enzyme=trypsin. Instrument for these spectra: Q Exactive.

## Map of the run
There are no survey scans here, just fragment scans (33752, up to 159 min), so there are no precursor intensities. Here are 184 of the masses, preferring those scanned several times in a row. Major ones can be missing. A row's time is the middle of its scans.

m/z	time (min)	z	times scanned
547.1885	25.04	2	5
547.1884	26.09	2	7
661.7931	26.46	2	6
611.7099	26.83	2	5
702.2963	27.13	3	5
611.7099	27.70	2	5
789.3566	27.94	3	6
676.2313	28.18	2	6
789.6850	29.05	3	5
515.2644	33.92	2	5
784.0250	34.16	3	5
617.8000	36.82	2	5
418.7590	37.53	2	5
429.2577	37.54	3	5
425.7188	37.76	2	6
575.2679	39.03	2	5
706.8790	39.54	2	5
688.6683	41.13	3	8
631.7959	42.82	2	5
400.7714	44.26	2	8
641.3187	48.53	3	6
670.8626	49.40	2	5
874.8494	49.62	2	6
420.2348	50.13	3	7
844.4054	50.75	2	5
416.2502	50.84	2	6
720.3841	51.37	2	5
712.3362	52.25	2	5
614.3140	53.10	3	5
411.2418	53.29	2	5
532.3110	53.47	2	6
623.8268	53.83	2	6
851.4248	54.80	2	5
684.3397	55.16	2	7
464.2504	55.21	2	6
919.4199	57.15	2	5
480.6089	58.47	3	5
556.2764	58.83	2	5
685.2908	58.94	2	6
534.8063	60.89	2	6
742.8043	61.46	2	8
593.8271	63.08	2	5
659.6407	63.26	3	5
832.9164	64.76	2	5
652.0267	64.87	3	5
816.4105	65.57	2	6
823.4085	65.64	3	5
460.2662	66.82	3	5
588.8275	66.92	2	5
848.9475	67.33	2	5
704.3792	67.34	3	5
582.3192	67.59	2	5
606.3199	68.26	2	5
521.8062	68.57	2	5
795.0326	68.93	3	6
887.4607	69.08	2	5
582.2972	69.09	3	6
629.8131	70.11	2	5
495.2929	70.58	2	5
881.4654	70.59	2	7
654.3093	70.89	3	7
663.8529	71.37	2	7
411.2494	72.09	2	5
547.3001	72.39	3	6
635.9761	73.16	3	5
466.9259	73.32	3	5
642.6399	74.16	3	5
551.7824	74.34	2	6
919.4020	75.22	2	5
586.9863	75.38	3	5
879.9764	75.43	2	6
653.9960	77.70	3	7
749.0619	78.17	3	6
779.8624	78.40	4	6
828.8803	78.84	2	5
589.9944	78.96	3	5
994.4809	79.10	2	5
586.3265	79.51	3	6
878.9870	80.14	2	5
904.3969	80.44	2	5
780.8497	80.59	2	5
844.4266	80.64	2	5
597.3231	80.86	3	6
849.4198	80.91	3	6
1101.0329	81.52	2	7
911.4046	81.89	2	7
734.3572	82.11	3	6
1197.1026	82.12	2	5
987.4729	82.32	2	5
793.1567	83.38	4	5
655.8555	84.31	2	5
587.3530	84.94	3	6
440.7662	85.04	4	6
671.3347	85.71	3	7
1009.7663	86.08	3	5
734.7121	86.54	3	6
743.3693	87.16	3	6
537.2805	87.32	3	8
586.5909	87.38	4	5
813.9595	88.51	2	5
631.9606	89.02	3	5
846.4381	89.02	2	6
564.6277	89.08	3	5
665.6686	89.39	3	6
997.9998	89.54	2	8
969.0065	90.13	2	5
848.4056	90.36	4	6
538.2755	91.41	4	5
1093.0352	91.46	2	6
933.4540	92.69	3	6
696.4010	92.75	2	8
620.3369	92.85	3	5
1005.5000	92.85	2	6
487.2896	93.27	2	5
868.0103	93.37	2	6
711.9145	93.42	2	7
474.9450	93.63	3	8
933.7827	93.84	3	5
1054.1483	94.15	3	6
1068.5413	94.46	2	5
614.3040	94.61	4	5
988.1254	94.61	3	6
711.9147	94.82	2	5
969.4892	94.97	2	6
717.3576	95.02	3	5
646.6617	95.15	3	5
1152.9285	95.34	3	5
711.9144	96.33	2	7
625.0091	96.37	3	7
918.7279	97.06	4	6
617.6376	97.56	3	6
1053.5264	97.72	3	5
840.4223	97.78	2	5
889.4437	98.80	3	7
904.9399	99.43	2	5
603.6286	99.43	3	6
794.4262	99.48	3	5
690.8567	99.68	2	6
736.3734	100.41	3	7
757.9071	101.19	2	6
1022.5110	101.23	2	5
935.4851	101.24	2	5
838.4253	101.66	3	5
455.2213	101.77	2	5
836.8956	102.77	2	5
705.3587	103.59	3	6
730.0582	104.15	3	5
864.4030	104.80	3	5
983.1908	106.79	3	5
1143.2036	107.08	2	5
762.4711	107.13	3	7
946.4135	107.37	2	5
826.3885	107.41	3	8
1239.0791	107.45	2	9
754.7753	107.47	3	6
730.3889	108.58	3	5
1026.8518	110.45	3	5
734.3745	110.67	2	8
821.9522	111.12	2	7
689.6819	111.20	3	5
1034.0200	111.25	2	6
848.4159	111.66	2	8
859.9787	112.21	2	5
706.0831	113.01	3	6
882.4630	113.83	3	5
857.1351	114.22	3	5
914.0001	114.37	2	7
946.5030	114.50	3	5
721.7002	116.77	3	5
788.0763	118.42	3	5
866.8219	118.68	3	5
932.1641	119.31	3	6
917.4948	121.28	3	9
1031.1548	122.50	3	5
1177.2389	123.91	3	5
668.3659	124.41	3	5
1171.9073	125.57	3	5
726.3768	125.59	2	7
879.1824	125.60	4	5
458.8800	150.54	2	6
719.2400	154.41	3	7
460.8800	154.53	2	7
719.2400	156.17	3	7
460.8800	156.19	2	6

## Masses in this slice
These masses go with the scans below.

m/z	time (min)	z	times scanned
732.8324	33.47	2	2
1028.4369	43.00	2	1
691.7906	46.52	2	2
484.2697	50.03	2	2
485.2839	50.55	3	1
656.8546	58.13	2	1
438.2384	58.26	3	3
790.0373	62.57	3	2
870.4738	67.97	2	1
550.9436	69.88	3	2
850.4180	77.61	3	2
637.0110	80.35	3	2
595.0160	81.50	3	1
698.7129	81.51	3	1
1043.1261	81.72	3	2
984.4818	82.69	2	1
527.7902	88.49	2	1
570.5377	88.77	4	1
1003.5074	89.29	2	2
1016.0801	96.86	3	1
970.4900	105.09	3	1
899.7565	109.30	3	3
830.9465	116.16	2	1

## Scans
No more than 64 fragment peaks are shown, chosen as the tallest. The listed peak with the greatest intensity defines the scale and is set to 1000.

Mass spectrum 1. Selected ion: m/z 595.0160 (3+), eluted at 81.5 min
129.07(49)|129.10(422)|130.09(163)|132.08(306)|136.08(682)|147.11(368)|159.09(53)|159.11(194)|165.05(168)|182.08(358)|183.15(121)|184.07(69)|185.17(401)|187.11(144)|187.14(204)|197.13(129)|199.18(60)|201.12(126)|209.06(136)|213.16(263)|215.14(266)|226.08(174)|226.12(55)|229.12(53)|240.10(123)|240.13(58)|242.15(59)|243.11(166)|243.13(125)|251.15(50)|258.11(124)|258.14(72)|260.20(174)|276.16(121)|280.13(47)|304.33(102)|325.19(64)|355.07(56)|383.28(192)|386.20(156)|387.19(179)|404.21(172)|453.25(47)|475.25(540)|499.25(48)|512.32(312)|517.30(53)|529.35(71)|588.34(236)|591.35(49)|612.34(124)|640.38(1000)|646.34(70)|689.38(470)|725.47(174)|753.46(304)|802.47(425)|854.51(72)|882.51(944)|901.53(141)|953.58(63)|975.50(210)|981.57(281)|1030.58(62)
Ranked matches:
* RLLEQIEVLTLAQEK - 99%
Assigned peaks:
129.07(49) ?|129.10(422) y1-H2O|130.09(163) y1-NH3|132.08(306) ?|136.08(682) ?|147.11(368) y1|159.09(53) ?|159.11(194) ?|165.05(168) ?|182.08(358) ?|183.15(121) ?|184.07(69) ?|185.17(401) VL-CO internal|187.11(144) ?|187.14(204) LT-CO internal|197.13(129) LT-H2O internal|199.18(60) ?|201.12(126) EV-CO internal|209.06(136) ?|213.16(263) VL internal|215.14(266) LT internal|226.08(174) ?|226.12(55) ?|229.12(53) EV internal|240.10(123) EQ-H2O internal|240.13(58) ?|242.15(59) QI internal|243.11(166) ?|243.13(125) LE internal|251.15(50) ?|258.11(124) EQ internal|258.14(72) y2-H2O|260.20(174) ?|276.16(121) y2|280.13(47) ?|304.33(102) ?|325.19(64) ?|355.07(56) ?|383.28(192) b3|386.20(156) y3-H2O|387.19(179) y3-NH3|404.21(172) y3|453.25(47) ?|475.25(540) y4|499.25(48) ?|512.32(312) b4|517.30(53) ?|529.35(71) ?|588.34(236) y5|591.35(49) ?|612.34(124) ?|640.38(1000) b5|646.34(70) ?|689.38(470) y6|725.47(174) a6|753.46(304) b6|802.47(425) y7|854.51(72) a7|882.51(944) b7|901.53(141) y8|953.58(63) a8|975.50(210) ?|981.57(281) b8|1030.58(62) y9

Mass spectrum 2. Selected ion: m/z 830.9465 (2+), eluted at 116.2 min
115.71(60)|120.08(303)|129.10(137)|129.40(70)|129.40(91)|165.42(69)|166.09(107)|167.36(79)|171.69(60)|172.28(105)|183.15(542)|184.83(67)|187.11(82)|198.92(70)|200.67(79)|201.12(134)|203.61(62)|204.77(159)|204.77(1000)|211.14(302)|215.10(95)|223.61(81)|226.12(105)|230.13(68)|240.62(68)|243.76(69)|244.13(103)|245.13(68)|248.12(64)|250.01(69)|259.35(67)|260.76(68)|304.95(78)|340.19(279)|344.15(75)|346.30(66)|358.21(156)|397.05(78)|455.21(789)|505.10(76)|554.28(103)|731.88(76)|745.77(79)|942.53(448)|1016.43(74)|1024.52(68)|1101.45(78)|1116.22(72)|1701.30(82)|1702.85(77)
Ranked matches: unassigned

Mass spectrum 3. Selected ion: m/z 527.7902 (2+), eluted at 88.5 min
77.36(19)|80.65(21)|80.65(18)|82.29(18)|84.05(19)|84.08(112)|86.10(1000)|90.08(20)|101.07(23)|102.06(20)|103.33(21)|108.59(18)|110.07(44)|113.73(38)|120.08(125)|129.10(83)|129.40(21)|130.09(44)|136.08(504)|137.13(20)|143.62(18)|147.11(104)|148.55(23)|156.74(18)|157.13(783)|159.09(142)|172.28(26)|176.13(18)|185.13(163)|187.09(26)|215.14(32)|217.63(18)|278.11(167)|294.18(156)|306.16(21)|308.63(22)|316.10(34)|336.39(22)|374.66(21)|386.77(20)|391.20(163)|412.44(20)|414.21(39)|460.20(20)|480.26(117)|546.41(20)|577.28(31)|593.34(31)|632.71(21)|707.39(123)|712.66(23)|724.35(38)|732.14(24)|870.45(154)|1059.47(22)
Ranked matches:
* ALYNLWFK - 99%
Assigned peaks:
77.36(19) ?|80.65(21) ?|80.65(18) ?|82.29(18) ?|84.05(19) ?|84.08(112) immonium K-NH3|86.10(1000) immonium L/I|90.08(20) ?|101.07(23) ?|102.06(20) ?|103.33(21) ?|108.59(18) ?|110.07(44) ?|113.73(38) ?|120.08(125) immonium F|129.10(83) y1-H2O|129.40(21) ?|130.09(44) y1-NH3|136.08(504) immonium Y|137.13(20) ?|143.62(18) ?|147.11(104) y1|148.55(23) ?|156.74(18) ?|157.13(783) a2|159.09(142) immonium W|172.28(26) ?|176.13(18) ?|185.13(163) b2|187.09(26) ?|215.14(32) ?|217.63(18) ?|278.11(167) YN internal|294.18(156) y2|306.16(21) ?|308.63(22) ?|316.10(34) ?|336.39(22) ?|374.66(21) ?|386.77(20) ?|391.20(163) LYN internal|412.44(20) ?|414.21(39) NLW internal|460.20(20) ?|480.26(117) y3|546.41(20) ?|577.28(31) YNLW internal|593.34(31) y4|632.71(21) ?|707.39(123) y5|712.66(23) ?|724.35(38) ?|732.14(24) ?|870.45(154) y6|1059.47(22) ?

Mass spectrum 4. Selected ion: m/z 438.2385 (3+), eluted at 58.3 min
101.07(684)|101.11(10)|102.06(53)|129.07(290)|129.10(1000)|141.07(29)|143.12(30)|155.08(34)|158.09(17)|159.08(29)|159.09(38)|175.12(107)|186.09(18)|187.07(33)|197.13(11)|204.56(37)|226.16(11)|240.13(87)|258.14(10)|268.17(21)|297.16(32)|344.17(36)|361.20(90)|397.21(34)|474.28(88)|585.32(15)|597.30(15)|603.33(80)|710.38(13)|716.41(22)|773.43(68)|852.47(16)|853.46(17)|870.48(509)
Ranked matches:
* GAGEKPGLEIWR - 99%
Assigned peaks:
101.07(684) a2|101.11(10) immonium K|102.06(53) immonium E|129.07(290) b2|129.10(1000) ?|141.07(29) ?|143.12(30) ?|155.08(34) PG internal|158.09(17) a3|159.08(29) GE-CO internal|159.09(38) immonium W|175.12(107) y1|186.09(18) b3|187.07(33) GE internal|197.13(11) ?|204.56(37) ?|226.16(11) KP internal|240.13(87) EK-H2O internal|258.14(10) EK internal|268.17(21) PGL internal|297.16(32) ?|344.17(36) y2-NH3|361.20(90) y2|397.21(34) PGLE internal|474.28(88) y3|585.32(15) y4-H2O|597.30(15) b7|603.33(80) y4|710.38(13) b8|716.41(22) y5|773.43(68) y6|852.47(16) y7-H2O|853.46(17) y7-NH3|870.48(509) y7

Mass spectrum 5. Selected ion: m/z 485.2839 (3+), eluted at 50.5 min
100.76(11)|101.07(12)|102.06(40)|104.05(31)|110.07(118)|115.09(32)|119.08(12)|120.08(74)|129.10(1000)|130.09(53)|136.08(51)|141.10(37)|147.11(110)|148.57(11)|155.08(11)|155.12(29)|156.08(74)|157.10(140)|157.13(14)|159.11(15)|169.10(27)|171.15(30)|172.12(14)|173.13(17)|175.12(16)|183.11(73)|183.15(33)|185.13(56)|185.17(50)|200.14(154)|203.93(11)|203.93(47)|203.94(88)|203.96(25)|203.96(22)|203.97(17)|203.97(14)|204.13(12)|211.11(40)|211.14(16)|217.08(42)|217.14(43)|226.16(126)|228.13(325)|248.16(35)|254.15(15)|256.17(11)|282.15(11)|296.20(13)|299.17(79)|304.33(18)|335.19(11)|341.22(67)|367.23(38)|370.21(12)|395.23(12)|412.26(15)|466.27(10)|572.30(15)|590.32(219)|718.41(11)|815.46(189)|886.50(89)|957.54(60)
Ranked matches:
* GVLNLAAPKPSASTK - 99%
Assigned peaks:
100.76(11) ?|101.07(12) ?|102.06(40) ?|104.05(31) ?|110.07(118) ?|115.09(32) ?|119.08(12) ?|120.08(74) ?|129.10(1000) a2|130.09(53) y1-NH3|136.08(51) ?|141.10(37) AP-CO internal|147.11(110) y1|148.57(11) ?|155.08(11) ?|155.12(29) ?|156.08(74) ?|157.10(140) b2|157.13(14) LA-CO internal|159.11(15) ?|169.10(27) AP internal|171.15(30) ?|172.12(14) ?|173.13(17) ?|175.12(16) ?|183.11(73) ?|183.15(33) ?|185.13(56) LA internal|185.17(50) ?|200.14(154) LN-CO internal|203.93(11) ?|203.93(47) ?|203.94(88) ?|203.96(25) ?|203.96(22) ?|203.97(17) ?|203.97(14) ?|204.13(12) ?|211.11(40) ?|211.14(16) ?|217.08(42) ?|217.14(43) ?|226.16(126) PK internal|228.13(325) LN internal|248.16(35) y2|254.15(15) ?|256.17(11) LAA internal|282.15(11) ?|296.20(13) ?|299.17(79) NLA internal|304.33(18) ?|335.19(11) y3|341.22(67) LNL internal|367.23(38) ?|370.21(12) NLAA internal|395.23(12) ?|412.26(15) LNLA internal|466.27(10) ?|572.30(15) y6-H2O|590.32(219) y6|718.41(11) y7|815.46(189) y8|886.50(89) y9|957.54(60) y10

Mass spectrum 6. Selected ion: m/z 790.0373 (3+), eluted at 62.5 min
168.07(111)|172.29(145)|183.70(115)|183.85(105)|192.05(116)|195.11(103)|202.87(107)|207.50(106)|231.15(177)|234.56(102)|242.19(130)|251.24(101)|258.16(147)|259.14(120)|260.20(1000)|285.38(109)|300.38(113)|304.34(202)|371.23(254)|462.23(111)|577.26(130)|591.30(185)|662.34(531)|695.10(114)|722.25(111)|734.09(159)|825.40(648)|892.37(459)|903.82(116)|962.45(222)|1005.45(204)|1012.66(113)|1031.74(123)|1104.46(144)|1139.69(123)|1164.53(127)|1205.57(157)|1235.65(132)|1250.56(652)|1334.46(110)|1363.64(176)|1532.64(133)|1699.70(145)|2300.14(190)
Ranked matches:
* KFADDGEELLSSNHYASDEIK - 99%
Assigned peaks:
168.07(111) ?|172.29(145) ?|183.70(115) ?|183.85(105) ?|192.05(116) ?|195.11(103) ?|202.87(107) ?|207.50(106) ?|231.15(177) ?|234.56(102) ?|242.19(130) y2-H2O|251.24(101) ?|258.16(147) b2-H2O|259.14(120) b2-NH3|260.20(1000) y2|285.38(109) ?|300.38(113) ?|304.34(202) ?|371.23(254) y3-H2O|462.23(111) b4|577.26(130) b5|591.30(185) y5|662.34(531) y6|695.10(114) ?|722.25(111) ?|734.09(159) ?|825.40(648) y7|892.37(459) b8|903.82(116) ?|962.45(222) y8|1005.45(204) b9|1012.66(113) ?|1031.74(123) ?|1104.46(144) ?|1139.69(123) ?|1164.53(127) ?|1205.57(157) b11|1235.65(132) ?|1250.56(652) y11|1334.46(110) ?|1363.64(176) y12|1532.64(133) ?|1699.70(145) ?|2300.14(190) ?

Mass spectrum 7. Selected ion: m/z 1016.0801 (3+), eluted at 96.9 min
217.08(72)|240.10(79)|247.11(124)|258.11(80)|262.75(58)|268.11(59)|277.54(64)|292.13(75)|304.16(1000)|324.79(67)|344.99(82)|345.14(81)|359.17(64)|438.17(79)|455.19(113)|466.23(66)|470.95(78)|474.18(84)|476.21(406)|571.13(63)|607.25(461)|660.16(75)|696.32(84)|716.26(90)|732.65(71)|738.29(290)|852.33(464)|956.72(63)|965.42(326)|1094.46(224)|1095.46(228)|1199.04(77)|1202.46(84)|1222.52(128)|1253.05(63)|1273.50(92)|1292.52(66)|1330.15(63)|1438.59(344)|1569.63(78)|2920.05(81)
Ranked matches:
* QYYYDASEAEAWMSEQELNMMGDER - 99%
Assigned peaks:
217.08(72) SE internal|240.10(79) EQ-H2O internal|247.11(124) ?|258.11(80) EQ internal|262.75(58) ?|268.11(59) ?|277.54(64) ?|292.13(75) b2|304.16(1000) y2|324.79(67) ?|344.99(82) ?|345.14(81) SEQ internal|359.17(64) LNM internal|438.17(79) b3-NH3|455.19(113) b3|466.23(66) ?|470.95(78) ?|474.18(84) SEQE internal|476.21(406) y4|571.13(63) ?|607.25(461) y5|660.16(75) ?|696.32(84) ?|716.26(90) b5-NH3|732.65(71) ?|738.29(290) y6|852.33(464) y7|956.72(63) ?|965.42(326) y8|1094.46(224) y9|1095.46(228) y9 13C|1199.04(77) ?|1202.46(84) b10-H2O|1222.52(128) y10|1253.05(63) ?|1273.50(92) b11-H2O|1292.52(66) ?|1330.15(63) ?|1438.59(344) y12|1569.63(78) y13|2920.05(81) ?

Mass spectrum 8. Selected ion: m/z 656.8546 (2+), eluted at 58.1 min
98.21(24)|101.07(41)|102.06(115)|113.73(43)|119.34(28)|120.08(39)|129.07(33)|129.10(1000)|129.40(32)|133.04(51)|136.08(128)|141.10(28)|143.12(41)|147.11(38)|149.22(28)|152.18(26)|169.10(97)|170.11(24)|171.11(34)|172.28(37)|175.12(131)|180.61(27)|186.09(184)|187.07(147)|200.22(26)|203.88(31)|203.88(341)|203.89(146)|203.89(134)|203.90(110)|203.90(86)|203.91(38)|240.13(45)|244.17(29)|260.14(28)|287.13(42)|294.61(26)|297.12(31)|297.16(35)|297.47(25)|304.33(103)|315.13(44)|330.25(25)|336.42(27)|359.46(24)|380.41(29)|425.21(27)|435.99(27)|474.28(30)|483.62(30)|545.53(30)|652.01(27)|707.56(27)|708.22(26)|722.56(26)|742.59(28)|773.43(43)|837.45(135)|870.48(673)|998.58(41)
The same neutral mass as scan 4, at another charge and at about the same time. Recurring here: scan 4's b2, b3, y1, y3, y6 and y7.
Ranked matches:
* GAGEKPGLEIWR - 99%
Assigned peaks:
98.21(24) ?|101.07(41) a2|102.06(115) immonium E|113.73(43) ?|119.34(28) ?|120.08(39) ?|129.07(33) b2|129.10(1000) ?|129.40(32) ?|133.04(51) ?|136.08(128) ?|141.10(28) ?|143.12(41) ?|147.11(38) ?|149.22(28) ?|152.18(26) ?|169.10(97) ?|170.11(24) ?|171.11(34) ?|172.28(37) ?|175.12(131) y1|180.61(27) ?|186.09(184) b3|187.07(147) ?|200.22(26) ?|203.88(31) ?|203.88(341) ?|203.89(146) ?|203.89(134) ?|203.90(110) ?|203.90(86) ?|203.91(38) ?|240.13(45) ?|244.17(29) ?|260.14(28) ?|287.13(42) a4|294.61(26) ?|297.12(31) b4-H2O|297.16(35) ?|297.47(25) ?|304.33(103) ?|315.13(44) b4|330.25(25) ?|336.42(27) ?|359.46(24) ?|380.41(29) ?|425.21(27) b5-H2O|435.99(27) ?|474.28(30) y3|483.62(30) ?|545.53(30) ?|652.01(27) ?|707.56(27) ?|708.22(26) ?|722.56(26) ?|742.59(28) ?|773.43(43) y6|837.45(135) ?|870.48(673) y7|998.58(41) y8

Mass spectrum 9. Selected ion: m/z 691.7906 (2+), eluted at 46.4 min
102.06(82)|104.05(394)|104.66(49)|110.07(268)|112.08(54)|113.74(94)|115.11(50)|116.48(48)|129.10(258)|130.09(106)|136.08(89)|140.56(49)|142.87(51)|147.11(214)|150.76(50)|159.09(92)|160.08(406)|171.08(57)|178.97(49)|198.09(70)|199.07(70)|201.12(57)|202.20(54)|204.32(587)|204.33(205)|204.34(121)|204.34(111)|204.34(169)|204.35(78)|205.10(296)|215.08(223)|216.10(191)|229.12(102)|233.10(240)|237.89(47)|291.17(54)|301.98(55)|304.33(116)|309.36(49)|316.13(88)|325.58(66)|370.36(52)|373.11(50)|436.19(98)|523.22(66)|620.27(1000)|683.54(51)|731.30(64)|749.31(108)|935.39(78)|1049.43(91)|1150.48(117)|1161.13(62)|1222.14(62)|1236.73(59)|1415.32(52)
Ranked matches:
* MTTNWEPSC[+57.0215]EK - 99%
Assigned peaks:
102.06(82) immonium E|104.05(394) immonium M|104.66(49) ?|110.07(268) ?|112.08(54) ?|113.74(94) ?|115.11(50) ?|116.48(48) ?|129.10(258) y1-H2O|130.09(106) y1-NH3|136.08(89) ?|140.56(49) ?|142.87(51) ?|147.11(214) y1|150.76(50) ?|159.09(92) immonium W|160.08(406) ?|171.08(57) ?|178.97(49) ?|198.09(70) TN-H2O internal|199.07(70) ?|201.12(57) ?|202.20(54) ?|204.32(587) ?|204.33(205) ?|204.34(121) ?|204.34(111) ?|204.34(169) ?|204.35(78) ?|205.10(296) a2|215.08(223) b2-H2O|216.10(191) TN internal|229.12(102) ?|233.10(240) b2|237.89(47) ?|291.17(54) ?|301.98(55) ?|304.33(116) ?|309.36(49) ?|316.13(88) b3-H2O|325.58(66) ?|370.36(52) ?|373.11(50) ?|436.19(98) y3|523.22(66) y4|620.27(1000) y5|683.54(51) ?|731.30(64) y6-H2O|749.31(108) y6|935.39(78) y7|1049.43(91) y8|1150.48(117) y9|1161.13(62) ?|1222.14(62) ?|1236.73(59) ?|1415.32(52) ?

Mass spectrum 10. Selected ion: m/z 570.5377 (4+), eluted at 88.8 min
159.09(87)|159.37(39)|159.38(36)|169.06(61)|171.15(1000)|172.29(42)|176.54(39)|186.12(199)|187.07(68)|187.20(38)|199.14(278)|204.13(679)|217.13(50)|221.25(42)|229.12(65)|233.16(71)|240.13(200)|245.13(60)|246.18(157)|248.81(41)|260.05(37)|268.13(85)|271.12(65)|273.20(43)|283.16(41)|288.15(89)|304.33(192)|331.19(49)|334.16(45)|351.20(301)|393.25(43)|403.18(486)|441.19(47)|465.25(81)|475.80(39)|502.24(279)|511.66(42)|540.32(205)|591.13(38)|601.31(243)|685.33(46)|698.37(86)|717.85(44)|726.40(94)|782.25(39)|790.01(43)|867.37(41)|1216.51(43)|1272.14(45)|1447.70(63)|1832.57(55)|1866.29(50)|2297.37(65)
Ranked matches:
* VVMRDPFAMRPFFGYNFGK - 90%
Assigned peaks:
159.09(87) ?|159.37(39) ?|159.38(36) ?|169.06(61) ?|171.15(1000) a2|172.29(42) ?|176.54(39) ?|186.12(199) y2-H2O|187.07(68) ?|187.20(38) ?|199.14(278) b2|204.13(679) y2|217.13(50) PF-CO internal|221.25(42) ?|229.12(65) ?|233.16(71) ?|240.13(200) ?|245.13(60) PF internal|246.18(157) ?|248.81(41) ?|260.05(37) ?|268.13(85) ?|271.12(65) ?|273.20(43) ?|283.16(41) ?|288.15(89) MR internal|304.33(192) ?|331.19(49) ?|334.16(45) ?|351.20(301) y3|393.25(43) ?|403.18(486) MRD internal|441.19(47) ?|465.25(81) y4|475.80(39) ?|502.24(279) VMRD internal|511.66(42) ?|540.32(205) ?|591.13(38) ?|601.31(243) b5|685.33(46) y6|698.37(86) b6|717.85(44) y12++|726.40(94) ?|782.25(39) ?|790.01(43) ?|867.37(41) ?|1216.51(43) ?|1272.14(45) ?|1447.70(63) ?|1832.57(55) ?|1866.29(50) ?|2297.37(65) ?

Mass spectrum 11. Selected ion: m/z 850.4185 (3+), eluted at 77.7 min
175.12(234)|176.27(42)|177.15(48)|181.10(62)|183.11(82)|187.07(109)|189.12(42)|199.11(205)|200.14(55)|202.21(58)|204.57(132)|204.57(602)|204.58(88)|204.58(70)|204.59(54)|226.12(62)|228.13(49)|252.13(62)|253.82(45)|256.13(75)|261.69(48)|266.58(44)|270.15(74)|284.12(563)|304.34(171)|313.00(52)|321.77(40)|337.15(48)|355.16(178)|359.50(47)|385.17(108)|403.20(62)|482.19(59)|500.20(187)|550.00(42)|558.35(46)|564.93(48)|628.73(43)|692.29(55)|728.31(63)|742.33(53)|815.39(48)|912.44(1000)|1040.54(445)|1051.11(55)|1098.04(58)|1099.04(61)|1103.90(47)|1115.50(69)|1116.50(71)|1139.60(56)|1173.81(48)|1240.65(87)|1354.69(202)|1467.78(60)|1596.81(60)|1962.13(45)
Ranked matches:
* DAPAPTADDVELNTVKPFC[+57.0215]AYVR - 99%
Assigned peaks:
175.12(234) y1|176.27(42) ?|177.15(48) ?|181.10(62) PT-H2O internal|183.11(82) ?|187.07(109) b2|189.12(42) ?|199.11(205) PT internal|200.14(55) LN-CO internal|202.21(58) ?|204.57(132) ?|204.57(602) ?|204.58(88) ?|204.58(70) ?|204.59(54) ?|226.12(62) ?|228.13(49) LN internal|252.13(62) APT-H2O internal|253.82(45) ?|256.13(75) a3|261.69(48) ?|266.58(44) ?|270.15(74) APT internal|284.12(563) b3|304.34(171) ?|313.00(52) ?|321.77(40) ?|337.15(48) b4-H2O|355.16(178) b4|359.50(47) ?|385.17(108) PTAD internal|403.20(62) ?|482.19(59) ?|500.20(187) PTADD internal|550.00(42) ?|558.35(46) ?|564.93(48) ?|628.73(43) ?|692.29(55) ?|728.31(63) ?|742.33(53) ?|815.39(48) y6|912.44(1000) y7|1040.54(445) y8|1051.11(55) ?|1098.04(58) y19++|1099.04(61) ?|1103.90(47) ?|1115.50(69) ?|1116.50(71) ?|1139.60(56) y9|1173.81(48) ?|1240.65(87) y10|1354.69(202) y11|1467.78(60) y12|1596.81(60) y13|1962.13(45) ?

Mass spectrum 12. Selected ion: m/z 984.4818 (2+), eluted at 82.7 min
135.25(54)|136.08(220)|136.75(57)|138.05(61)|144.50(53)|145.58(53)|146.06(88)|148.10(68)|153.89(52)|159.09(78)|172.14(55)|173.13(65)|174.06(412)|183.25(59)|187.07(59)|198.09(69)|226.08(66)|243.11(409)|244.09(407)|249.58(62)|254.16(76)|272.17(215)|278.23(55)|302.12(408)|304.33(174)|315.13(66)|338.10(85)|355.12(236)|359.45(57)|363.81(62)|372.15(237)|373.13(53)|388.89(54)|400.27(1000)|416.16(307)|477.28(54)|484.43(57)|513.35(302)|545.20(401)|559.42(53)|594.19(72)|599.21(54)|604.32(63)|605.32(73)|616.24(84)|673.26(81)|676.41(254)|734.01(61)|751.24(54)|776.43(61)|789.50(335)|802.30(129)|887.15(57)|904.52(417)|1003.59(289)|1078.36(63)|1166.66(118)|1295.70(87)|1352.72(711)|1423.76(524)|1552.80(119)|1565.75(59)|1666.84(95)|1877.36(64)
Ranked matches:
* [+42.0106]-MQNEAGEYVDLYIPRK - 99%
Assigned peaks:
135.25(54) ?|136.08(220) immonium Y|136.75(57) ?|138.05(61) ?|144.50(53) ?|145.58(53) ?|146.06(88) a1|148.10(68) ?|153.89(52) ?|159.09(78) ?|172.14(55) ?|173.13(65) ?|174.06(412) b1|183.25(59) ?|187.07(59) GE internal|198.09(69) ?|226.08(66) NE-H2O internal|243.11(409) QN internal|244.09(407) NE internal|249.58(62) ?|254.16(76) PR internal|272.17(215) ?|278.23(55) ?|302.12(408) b2|304.33(174) ?|315.13(66) NEA internal|338.10(85) ?|355.12(236) ?|359.45(57) ?|363.81(62) ?|372.15(237) QNE internal|373.13(53) ?|388.89(54) ?|400.27(1000) y3|416.16(307) b3|477.28(54) ?|484.43(57) ?|513.35(302) y4|545.20(401) b4|559.42(53) ?|594.19(72) ?|599.21(54) b5-NH3|604.32(63) ?|605.32(73) ?|616.24(84) b5|673.26(81) b6|676.41(254) y5|734.01(61) ?|751.24(54) ?|776.43(61) ?|789.50(335) y6|802.30(129) b7|887.15(57) ?|904.52(417) y7|1003.59(289) y8|1078.36(63) ?|1166.66(118) y9|1295.70(87) y10|1352.72(711) y11|1423.76(524) y12|1552.80(119) y13|1565.75(59) ?|1666.84(95) y14|1877.36(64) ?

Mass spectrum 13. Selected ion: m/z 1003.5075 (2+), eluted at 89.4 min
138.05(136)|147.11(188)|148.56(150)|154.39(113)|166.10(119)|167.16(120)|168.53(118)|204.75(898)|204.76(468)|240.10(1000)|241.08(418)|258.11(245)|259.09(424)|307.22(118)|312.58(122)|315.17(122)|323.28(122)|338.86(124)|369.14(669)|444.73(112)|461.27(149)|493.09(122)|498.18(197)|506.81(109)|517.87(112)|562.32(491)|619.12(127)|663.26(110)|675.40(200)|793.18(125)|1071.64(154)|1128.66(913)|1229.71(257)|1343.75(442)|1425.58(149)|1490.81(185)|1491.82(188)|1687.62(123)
Ranked matches:
* EQEEFNTGPLSVLTQSVK - 99%
Assigned peaks:
138.05(136) ?|147.11(188) y1|148.56(150) ?|154.39(113) ?|166.10(119) ?|167.16(120) ?|168.53(118) ?|204.75(898) ?|204.76(468) ?|240.10(1000) b2-H2O|241.08(418) b2-NH3|258.11(245) b2|259.09(424) EE internal|307.22(118) ?|312.58(122) ?|315.17(122) QSV internal|323.28(122) ?|338.86(124) ?|369.14(669) b3-H2O|444.73(112) ?|461.27(149) y4|493.09(122) ?|498.18(197) b4-H2O|506.81(109) ?|517.87(112) ?|562.32(491) y5|619.12(127) ?|663.26(110) b5|675.40(200) y6|793.18(125) ?|1071.64(154) y10|1128.66(913) y11|1229.71(257) y12|1343.75(442) y13|1425.58(149) ?|1490.81(185) y14|1491.82(188) y14 13C|1687.62(123) ?

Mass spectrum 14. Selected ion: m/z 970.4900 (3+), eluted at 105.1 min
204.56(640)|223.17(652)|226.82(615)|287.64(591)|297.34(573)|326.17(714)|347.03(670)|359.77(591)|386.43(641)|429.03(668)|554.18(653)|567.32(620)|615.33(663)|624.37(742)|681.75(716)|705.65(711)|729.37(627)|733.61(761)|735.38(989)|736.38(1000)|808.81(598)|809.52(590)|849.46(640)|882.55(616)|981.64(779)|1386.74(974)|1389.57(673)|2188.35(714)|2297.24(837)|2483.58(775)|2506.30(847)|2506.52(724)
Ranked matches: not identified

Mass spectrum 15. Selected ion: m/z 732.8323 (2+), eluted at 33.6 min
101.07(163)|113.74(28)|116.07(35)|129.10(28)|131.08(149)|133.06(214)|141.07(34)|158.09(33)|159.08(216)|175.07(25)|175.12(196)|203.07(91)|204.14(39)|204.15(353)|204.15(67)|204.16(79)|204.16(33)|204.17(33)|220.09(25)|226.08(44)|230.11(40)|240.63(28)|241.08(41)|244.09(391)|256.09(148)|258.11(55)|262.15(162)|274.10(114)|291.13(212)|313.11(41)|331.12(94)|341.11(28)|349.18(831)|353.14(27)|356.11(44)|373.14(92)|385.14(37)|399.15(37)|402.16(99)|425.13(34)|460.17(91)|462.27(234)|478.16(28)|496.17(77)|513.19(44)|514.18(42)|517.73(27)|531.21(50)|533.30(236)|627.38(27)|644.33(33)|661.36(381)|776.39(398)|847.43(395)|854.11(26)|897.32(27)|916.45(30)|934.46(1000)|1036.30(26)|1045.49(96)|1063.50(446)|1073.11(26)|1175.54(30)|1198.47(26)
Ranked matches:
* ASDQESADQAISSR - 99%
Assigned peaks:
101.07(163) immonium Q|113.74(28) ?|116.07(35) ?|129.10(28) ?|131.08(149) a2|133.06(214) ?|141.07(34) b2-H2O|158.09(33) y1-NH3|159.08(216) b2|175.07(25) SS internal|175.12(196) y1|203.07(91) SD internal|204.14(39) ?|204.15(353) ?|204.15(67) ?|204.16(79) ?|204.16(33) ?|204.17(33) ?|220.09(25) ?|226.08(44) ?|230.11(40) QE-CO internal|240.63(28) ?|241.08(41) ?|244.09(391) DQ internal|256.09(148) b3-H2O|258.11(55) QE internal|262.15(162) y2|274.10(114) b3|291.13(212) ?|313.11(41) SDQ-H2O internal|331.12(94) SDQ internal|341.11(28) ?|349.18(831) y3|353.14(27) ?|356.11(44) ?|373.14(92) DQE internal|385.14(37) b4-NH3|399.15(37) ?|402.16(99) b4|425.13(34) ?|460.17(91) SDQE internal|462.27(234) y4|478.16(28) ?|496.17(77) ?|513.19(44) b5-H2O|514.18(42) b5-NH3|517.73(27) ?|531.21(50) b5|533.30(236) y5|627.38(27) ?|644.33(33) y6-NH3|661.36(381) y6|776.39(398) y7|847.43(395) y8|854.11(26) ?|897.32(27) ?|916.45(30) y9-H2O|934.46(1000) y9|1036.30(26) ?|1045.49(96) y10-H2O|1063.50(446) y10|1073.11(26) ?|1175.54(30) ?|1198.47(26) ?

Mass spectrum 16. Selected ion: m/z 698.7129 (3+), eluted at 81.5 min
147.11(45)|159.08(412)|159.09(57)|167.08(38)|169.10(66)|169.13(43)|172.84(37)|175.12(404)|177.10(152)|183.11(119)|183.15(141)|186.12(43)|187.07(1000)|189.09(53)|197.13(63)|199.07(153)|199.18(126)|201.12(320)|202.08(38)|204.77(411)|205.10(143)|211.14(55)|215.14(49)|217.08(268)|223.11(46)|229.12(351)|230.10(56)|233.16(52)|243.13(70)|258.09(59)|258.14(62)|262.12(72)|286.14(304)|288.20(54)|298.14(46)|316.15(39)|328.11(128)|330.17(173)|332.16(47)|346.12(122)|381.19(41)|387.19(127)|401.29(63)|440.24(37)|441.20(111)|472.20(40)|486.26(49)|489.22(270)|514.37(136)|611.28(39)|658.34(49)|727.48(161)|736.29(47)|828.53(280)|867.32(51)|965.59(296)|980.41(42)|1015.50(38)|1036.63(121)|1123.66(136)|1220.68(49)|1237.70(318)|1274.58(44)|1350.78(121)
Ranked matches:
* GEVESELINSAHTNVLLLR - 99%
Assigned peaks:
147.11(45) ?|159.08(412) a2|159.09(57) ?|167.08(38) ?|169.10(66) ?|169.13(43) ?|172.84(37) ?|175.12(404) y1|177.10(152) ?|183.11(119) ?|183.15(141) ?|186.12(43) ?|187.07(1000) b2|189.09(53) ES-CO internal|197.13(63) ?|199.07(153) ES-H2O internal|199.18(126) ?|201.12(320) EV-CO internal|202.08(38) NS internal|204.77(411) ?|205.10(143) ?|211.14(55) ?|215.14(49) EL-CO internal|217.08(268) ES internal|223.11(46) ?|229.12(351) EV internal|230.10(56) ?|233.16(52) ?|243.13(70) EL internal|258.09(59) ?|258.14(62) a3|262.12(72) ?|286.14(304) b3|288.20(54) y2|298.14(46) VES-H2O internal|316.15(39) VES internal|328.11(128) ESE-H2O internal|330.17(173) SEL internal|332.16(47) ?|346.12(122) ESE internal|381.19(41) ?|387.19(127) ?|401.29(63) y3|440.24(37) ?|441.20(111) ?|472.20(40) ?|486.26(49) ?|489.22(270) ?|514.37(136) y4|611.28(39) ?|658.34(49) ?|727.48(161) y6|736.29(47) ?|828.53(280) y7|867.32(51) ?|965.59(296) y8|980.41(42) ?|1015.50(38) ?|1036.63(121) y9|1123.66(136) y10|1220.68(49) y11-NH3|1237.70(318) y11|1274.58(44) ?|1350.78(121) y12

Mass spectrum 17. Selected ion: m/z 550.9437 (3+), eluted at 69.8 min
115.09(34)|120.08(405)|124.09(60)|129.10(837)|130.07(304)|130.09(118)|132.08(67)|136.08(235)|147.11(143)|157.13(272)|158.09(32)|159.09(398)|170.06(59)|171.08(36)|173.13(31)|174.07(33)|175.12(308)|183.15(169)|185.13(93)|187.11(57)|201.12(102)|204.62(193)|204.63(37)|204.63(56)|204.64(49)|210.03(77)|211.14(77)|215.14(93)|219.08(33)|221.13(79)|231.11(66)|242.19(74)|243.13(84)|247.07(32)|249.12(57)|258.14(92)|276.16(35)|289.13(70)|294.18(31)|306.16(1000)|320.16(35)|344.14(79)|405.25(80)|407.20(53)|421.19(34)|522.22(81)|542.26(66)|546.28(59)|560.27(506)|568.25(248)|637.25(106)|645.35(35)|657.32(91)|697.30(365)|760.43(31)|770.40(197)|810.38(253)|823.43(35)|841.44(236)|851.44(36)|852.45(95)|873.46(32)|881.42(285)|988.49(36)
Ranked matches:
* KAGSSEPLAIEFDMR - 99%
Assigned peaks:
115.09(34) ?|120.08(405) b3-H2O++|124.09(60) ?|129.10(837) ?|130.07(304) ?|130.09(118) ?|132.08(67) ?|136.08(235) ?|147.11(143) ?|157.13(272) LA-CO internal|158.09(32) y1-NH3|159.09(398) ?|170.06(59) ?|171.08(36) ?|173.13(31) ?|174.07(33) ?|175.12(308) y1|183.15(169) PL-CO internal|185.13(93) LA internal|187.11(57) ?|201.12(102) ?|204.62(193) ?|204.63(37) ?|204.63(56) ?|204.64(49) ?|210.03(77) ?|211.14(77) PL internal|215.14(93) IE-CO internal|219.08(33) DM-CO internal|221.13(79) ?|231.11(66) ?|242.19(74) ?|243.13(84) IE internal|247.07(32) DM internal|249.12(57) ?|258.14(92) ?|276.16(35) ?|289.13(70) y2-NH3|294.18(31) ?|306.16(1000) y2|320.16(35) b7-H2O++|344.14(79) ?|405.25(80) ?|407.20(53) ?|421.19(34) y3|522.22(81) ?|542.26(66) b6-H2O|546.28(59) y9++|560.27(506) b6|568.25(248) y4|637.25(106) ?|645.35(35) ?|657.32(91) b7|697.30(365) y5|760.43(31) ?|770.40(197) b8|810.38(253) y6|823.43(35) b9-H2O|841.44(236) b9|851.44(36) ?|852.45(95) ?|873.46(32) ?|881.42(285) y7|988.49(36) ?

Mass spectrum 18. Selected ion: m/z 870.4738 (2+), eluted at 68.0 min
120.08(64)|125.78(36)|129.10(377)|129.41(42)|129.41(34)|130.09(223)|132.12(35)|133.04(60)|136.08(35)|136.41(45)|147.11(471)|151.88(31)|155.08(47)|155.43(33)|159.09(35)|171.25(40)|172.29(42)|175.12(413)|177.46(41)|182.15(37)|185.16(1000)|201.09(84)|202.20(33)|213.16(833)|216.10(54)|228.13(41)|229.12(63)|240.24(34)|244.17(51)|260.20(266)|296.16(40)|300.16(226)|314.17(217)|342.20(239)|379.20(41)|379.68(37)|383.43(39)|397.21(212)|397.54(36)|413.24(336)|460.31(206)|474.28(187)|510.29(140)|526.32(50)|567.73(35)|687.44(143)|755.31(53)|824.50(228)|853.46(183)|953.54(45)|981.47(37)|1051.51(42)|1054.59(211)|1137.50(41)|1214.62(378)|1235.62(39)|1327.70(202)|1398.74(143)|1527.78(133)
Ranked matches:
* LVEALC[+57.0215]TEHNISLLK - 99%
Assigned peaks:
120.08(64) ?|125.78(36) ?|129.10(377) y1-H2O|129.41(42) ?|129.41(34) ?|130.09(223) y1-NH3|132.12(35) ?|133.04(60) immonium C(cam)|136.08(35) ?|136.41(45) ?|147.11(471) y1|151.88(31) ?|155.08(47) ?|155.43(33) ?|159.09(35) ?|171.25(40) ?|172.29(42) ?|175.12(413) ?|177.46(41) ?|182.15(37) ?|185.16(1000) a2|201.09(84) EA internal|202.20(33) ?|213.16(833) b2|216.10(54) ?|228.13(41) NI internal|229.12(63) VE internal|240.24(34) ?|244.17(51) ?|260.20(266) y2|296.16(40) EAL-H2O internal|300.16(226) VEA internal|314.17(217) EAL internal|342.20(239) b3|379.20(41) ?|379.68(37) ?|383.43(39) ?|397.21(212) ?|397.54(36) ?|413.24(336) b4|460.31(206) y4|474.28(187) ?|510.29(140) ?|526.32(50) b5|567.73(35) ?|687.44(143) y6|755.31(53) ?|824.50(228) y7|853.46(183) ?|953.54(45) y8|981.47(37) ?|1051.51(42) ?|1054.59(211) y9|1137.50(41) ?|1214.62(378) y10|1235.62(39) ?|1327.70(202) y11|1398.74(143) y12|1527.78(133) y13

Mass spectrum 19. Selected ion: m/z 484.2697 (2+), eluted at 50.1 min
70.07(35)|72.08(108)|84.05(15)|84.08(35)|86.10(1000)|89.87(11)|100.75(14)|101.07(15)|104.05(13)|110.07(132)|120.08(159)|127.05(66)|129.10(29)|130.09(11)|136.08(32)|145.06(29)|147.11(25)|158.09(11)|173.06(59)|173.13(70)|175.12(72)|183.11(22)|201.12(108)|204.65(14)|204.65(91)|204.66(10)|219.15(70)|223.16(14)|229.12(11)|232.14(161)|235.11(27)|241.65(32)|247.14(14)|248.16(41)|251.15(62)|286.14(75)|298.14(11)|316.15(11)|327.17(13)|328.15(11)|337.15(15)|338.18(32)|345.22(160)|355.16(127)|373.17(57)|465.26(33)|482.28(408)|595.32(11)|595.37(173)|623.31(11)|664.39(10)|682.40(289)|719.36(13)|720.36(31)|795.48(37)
Ranked matches:
* GDLSIHIGR - 99%
Assigned peaks:
70.07(35) ?|72.08(108) ?|84.05(15) ?|84.08(35) ?|86.10(1000) immonium L/I|89.87(11) ?|100.75(14) ?|101.07(15) ?|104.05(13) ?|110.07(132) immonium H|120.08(159) ?|127.05(66) ?|129.10(29) ?|130.09(11) ?|136.08(32) ?|145.06(29) a2|147.11(25) ?|158.09(11) y1-NH3|173.06(59) b2|173.13(70) LS-CO internal|175.12(72) y1|183.11(22) LS-H2O internal|201.12(108) LS internal|204.65(14) ?|204.65(91) ?|204.66(10) ?|219.15(70) ?|223.16(14) IH-CO internal|229.12(11) DL internal|232.14(161) y2|235.11(27) ?|241.65(32) y4++|247.14(14) ?|248.16(41) ?|251.15(62) IH internal|286.14(75) b3|298.14(11) DLS-H2O internal|316.15(11) DLS internal|327.17(13) ?|328.15(11) ?|337.15(15) ?|338.18(32) SIH internal|345.22(160) y3|355.16(127) b4-H2O|373.17(57) b4|465.26(33) y4-NH3|482.28(408) y4|595.32(11) a6|595.37(173) y5|623.31(11) b6|664.39(10) y6-H2O|682.40(289) y6|719.36(13) ?|720.36(31) ?|795.48(37) y7

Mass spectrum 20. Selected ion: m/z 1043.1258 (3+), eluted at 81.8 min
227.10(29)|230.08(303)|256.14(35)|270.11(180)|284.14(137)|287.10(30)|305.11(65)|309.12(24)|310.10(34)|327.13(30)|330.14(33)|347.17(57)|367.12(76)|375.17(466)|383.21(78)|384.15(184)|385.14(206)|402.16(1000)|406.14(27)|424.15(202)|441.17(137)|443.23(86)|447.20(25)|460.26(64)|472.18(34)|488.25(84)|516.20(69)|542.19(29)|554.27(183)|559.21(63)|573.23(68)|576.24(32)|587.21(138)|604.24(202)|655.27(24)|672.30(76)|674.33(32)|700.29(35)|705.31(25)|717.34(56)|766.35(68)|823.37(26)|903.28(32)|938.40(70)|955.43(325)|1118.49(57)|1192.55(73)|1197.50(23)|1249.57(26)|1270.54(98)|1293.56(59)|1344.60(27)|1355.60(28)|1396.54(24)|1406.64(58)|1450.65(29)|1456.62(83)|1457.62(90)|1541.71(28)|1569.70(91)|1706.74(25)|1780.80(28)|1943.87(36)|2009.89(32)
Ranked matches:
* DNPNYLWTC[+57.0215]TRPC[+57.0215]PPHYPWVGNPDGN - 90%
Assigned peaks:
227.10(29) ?|230.08(303) b2|256.14(35) PW-CO internal|270.11(180) PDG internal|284.14(137) PW internal|287.10(30) y3-H2O|305.11(65) y3|309.12(24) b3-H2O|310.10(34) b3-NH3|327.13(30) b3|330.14(33) ?|347.17(57) ?|367.12(76) ?|375.17(466) PNY internal|383.21(78) PWV internal|384.15(184) y4-H2O|385.14(206) y4-NH3|402.16(1000) y4|406.14(27) ?|424.15(202) b4-NH3|441.17(137) b4|443.23(86) ?|447.20(25) YPW internal|460.26(64) ?|472.18(34) ?|488.25(84) PNYL internal|516.20(69) y5|542.19(29) ?|554.27(183) PWVGN internal|559.21(63) ?|573.23(68) y6|576.24(32) a5|587.21(138) b5-NH3|604.24(202) b5|655.27(24) y7-NH3|672.30(76) y7|674.33(32) PNYLW internal|700.29(35) b6-NH3|705.31(25) ?|717.34(56) ?|766.35(68) ?|823.37(26) ?|903.28(32) ?|938.40(70) y9-NH3|955.43(325) y9|1118.49(57) y10|1192.55(73) ?|1197.50(23) ?|1249.57(26) ?|1270.54(98) ?|1293.56(59) ?|1344.60(27) ?|1355.60(28) ?|1396.54(24) ?|1406.64(58) ?|1450.65(29) ?|1456.62(83) ?|1457.62(90) ?|1541.71(28) ?|1569.70(91) ?|1706.74(25) y15|1780.80(28) ?|1943.87(36) ?|2009.89(32) ?

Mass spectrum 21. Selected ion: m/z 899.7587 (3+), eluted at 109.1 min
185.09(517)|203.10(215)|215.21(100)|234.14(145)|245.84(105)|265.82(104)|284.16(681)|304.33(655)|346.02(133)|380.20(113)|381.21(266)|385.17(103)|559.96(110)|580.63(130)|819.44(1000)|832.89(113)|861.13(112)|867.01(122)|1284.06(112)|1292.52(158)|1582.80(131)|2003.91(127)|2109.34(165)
Ranked matches: not identified

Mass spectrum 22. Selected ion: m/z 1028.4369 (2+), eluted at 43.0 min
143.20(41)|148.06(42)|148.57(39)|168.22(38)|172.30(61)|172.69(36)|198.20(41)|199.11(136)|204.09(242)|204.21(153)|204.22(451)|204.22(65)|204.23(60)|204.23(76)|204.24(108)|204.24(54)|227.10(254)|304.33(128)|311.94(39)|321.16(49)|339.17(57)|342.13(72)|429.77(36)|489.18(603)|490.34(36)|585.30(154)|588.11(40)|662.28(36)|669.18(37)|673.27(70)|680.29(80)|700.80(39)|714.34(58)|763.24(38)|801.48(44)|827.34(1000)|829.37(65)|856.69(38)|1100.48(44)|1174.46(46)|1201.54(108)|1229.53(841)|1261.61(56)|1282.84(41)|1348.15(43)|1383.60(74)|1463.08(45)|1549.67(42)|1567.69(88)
Ranked matches:
* REIADEDAEAEPGPSPEDE - 90%
Assigned peaks:
143.20(41) ?|148.06(42) y1|148.57(39) ?|168.22(38) ?|172.30(61) ?|172.69(36) ?|198.20(41) ?|199.11(136) EP-CO internal|204.09(242) ?|204.21(153) ?|204.22(451) ?|204.22(65) ?|204.23(60) ?|204.23(76) ?|204.24(108) ?|204.24(54) ?|227.10(254) EP internal|304.33(128) ?|311.94(39) ?|321.16(49) ?|339.17(57) PGPS internal|342.13(72) PED internal|429.77(36) ?|489.18(603) y4|490.34(36) ?|585.30(154) b5|588.11(40) ?|662.28(36) ?|669.18(37) ?|673.27(70) y6|680.29(80) ?|700.80(39) ?|714.34(58) b6|763.24(38) ?|801.48(44) ?|827.34(1000) y8|829.37(65) b7|856.69(38) ?|1100.48(44) b10|1174.46(46) ?|1201.54(108) a11|1229.53(841) b11|1261.61(56) ?|1282.84(41) ?|1348.15(43) ?|1383.60(74) b13|1463.08(45) ?|1549.67(42) b15-H2O|1567.69(88) b15

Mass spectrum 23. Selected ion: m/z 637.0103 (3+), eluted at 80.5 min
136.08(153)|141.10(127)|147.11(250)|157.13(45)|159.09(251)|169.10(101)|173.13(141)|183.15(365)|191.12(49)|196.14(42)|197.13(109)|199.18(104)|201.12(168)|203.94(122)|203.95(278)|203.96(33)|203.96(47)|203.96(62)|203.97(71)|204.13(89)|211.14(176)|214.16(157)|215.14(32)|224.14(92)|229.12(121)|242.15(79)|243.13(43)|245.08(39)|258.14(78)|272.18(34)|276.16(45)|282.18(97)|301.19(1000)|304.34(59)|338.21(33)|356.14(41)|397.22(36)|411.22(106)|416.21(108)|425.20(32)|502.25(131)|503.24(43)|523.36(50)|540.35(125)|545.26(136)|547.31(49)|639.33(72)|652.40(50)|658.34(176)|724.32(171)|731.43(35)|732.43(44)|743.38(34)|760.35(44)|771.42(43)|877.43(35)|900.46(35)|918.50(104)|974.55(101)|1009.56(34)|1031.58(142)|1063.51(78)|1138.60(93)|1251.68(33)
Ranked matches:
* KLPALELDEELIEDPGK - 99%
Assigned peaks:
136.08(153) ?|141.10(127) ?|147.11(250) y1|157.13(45) ?|159.09(251) ?|169.10(101) ?|173.13(141) ?|183.15(365) ?|191.12(49) ?|196.14(42) ?|197.13(109) b4-NH3++|199.18(104) ?|201.12(168) ?|203.94(122) ?|203.95(278) ?|203.96(33) ?|203.96(47) ?|203.96(62) ?|203.97(71) ?|204.13(89) y2|211.14(176) ?|214.16(157) ?|215.14(32) ?|224.14(92) ?|229.12(121) ?|242.15(79) ?|243.13(43) ?|245.08(39) ?|258.14(78) ?|272.18(34) ?|276.16(45) ?|282.18(97) LPA internal|301.19(1000) y3|304.34(59) ?|338.21(33) ?|356.14(41) ?|397.22(36) ?|411.22(106) PALE internal|416.21(108) y4|425.20(32) ?|502.25(131) ?|503.24(43) ?|523.36(50) b5|540.35(125) ?|545.26(136) y5|547.31(49) ?|639.33(72) PALELD internal|652.40(50) b6|658.34(176) y6|724.32(171) ?|731.43(35) ?|732.43(44) ?|743.38(34) ?|760.35(44) ?|771.42(43) y7|877.43(35) ?|900.46(35) y8|918.50(104) ?|974.55(101) ?|1009.56(34) b9|1031.58(142) ?|1063.51(78) ?|1138.60(93) b10|1251.68(33) b11

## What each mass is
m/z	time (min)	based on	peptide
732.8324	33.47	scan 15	ASDQESADQAISSR
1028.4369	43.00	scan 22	REIADEDAEAEPGPSPEDE
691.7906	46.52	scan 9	MTTNWEPSC[+57.0215]EK
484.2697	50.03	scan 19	GDLSIHIGR
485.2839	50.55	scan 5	GVLNLAAPKPSASTK
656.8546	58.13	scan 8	GAGEKPGLEIWR
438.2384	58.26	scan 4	GAGEKPGLEIWR
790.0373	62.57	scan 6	KFADDGEELLSSNHYASDEIK
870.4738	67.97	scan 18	LVEALC[+57.0215]TEHNISLLK
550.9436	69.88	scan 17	KAGSSEPLAIEFDMR
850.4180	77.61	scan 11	DAPAPTADDVELNTVKPFC[+57.0215]AYVR
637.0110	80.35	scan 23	KLPALELDEELIEDPGK
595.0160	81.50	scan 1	RLLEQIEVLTLAQEK
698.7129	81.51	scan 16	GEVESELINSAHTNVLLLR
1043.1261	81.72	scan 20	DNPNYLWTC[+57.0215]TRPC[+57.0215]PPHYPWVGNPDGN
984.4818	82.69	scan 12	[+42.0106]-MQNEAGEYVDLYIPRK
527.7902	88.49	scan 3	ALYNLWFK
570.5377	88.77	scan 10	VVMRDPFAMRPFFGYNFGK
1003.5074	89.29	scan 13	EQEEFNTGPLSVLTQSVK
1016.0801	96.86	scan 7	QYYYDASEAEAWMSEQELNMMGDER
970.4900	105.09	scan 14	unknown
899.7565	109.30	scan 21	unknown
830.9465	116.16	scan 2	unknown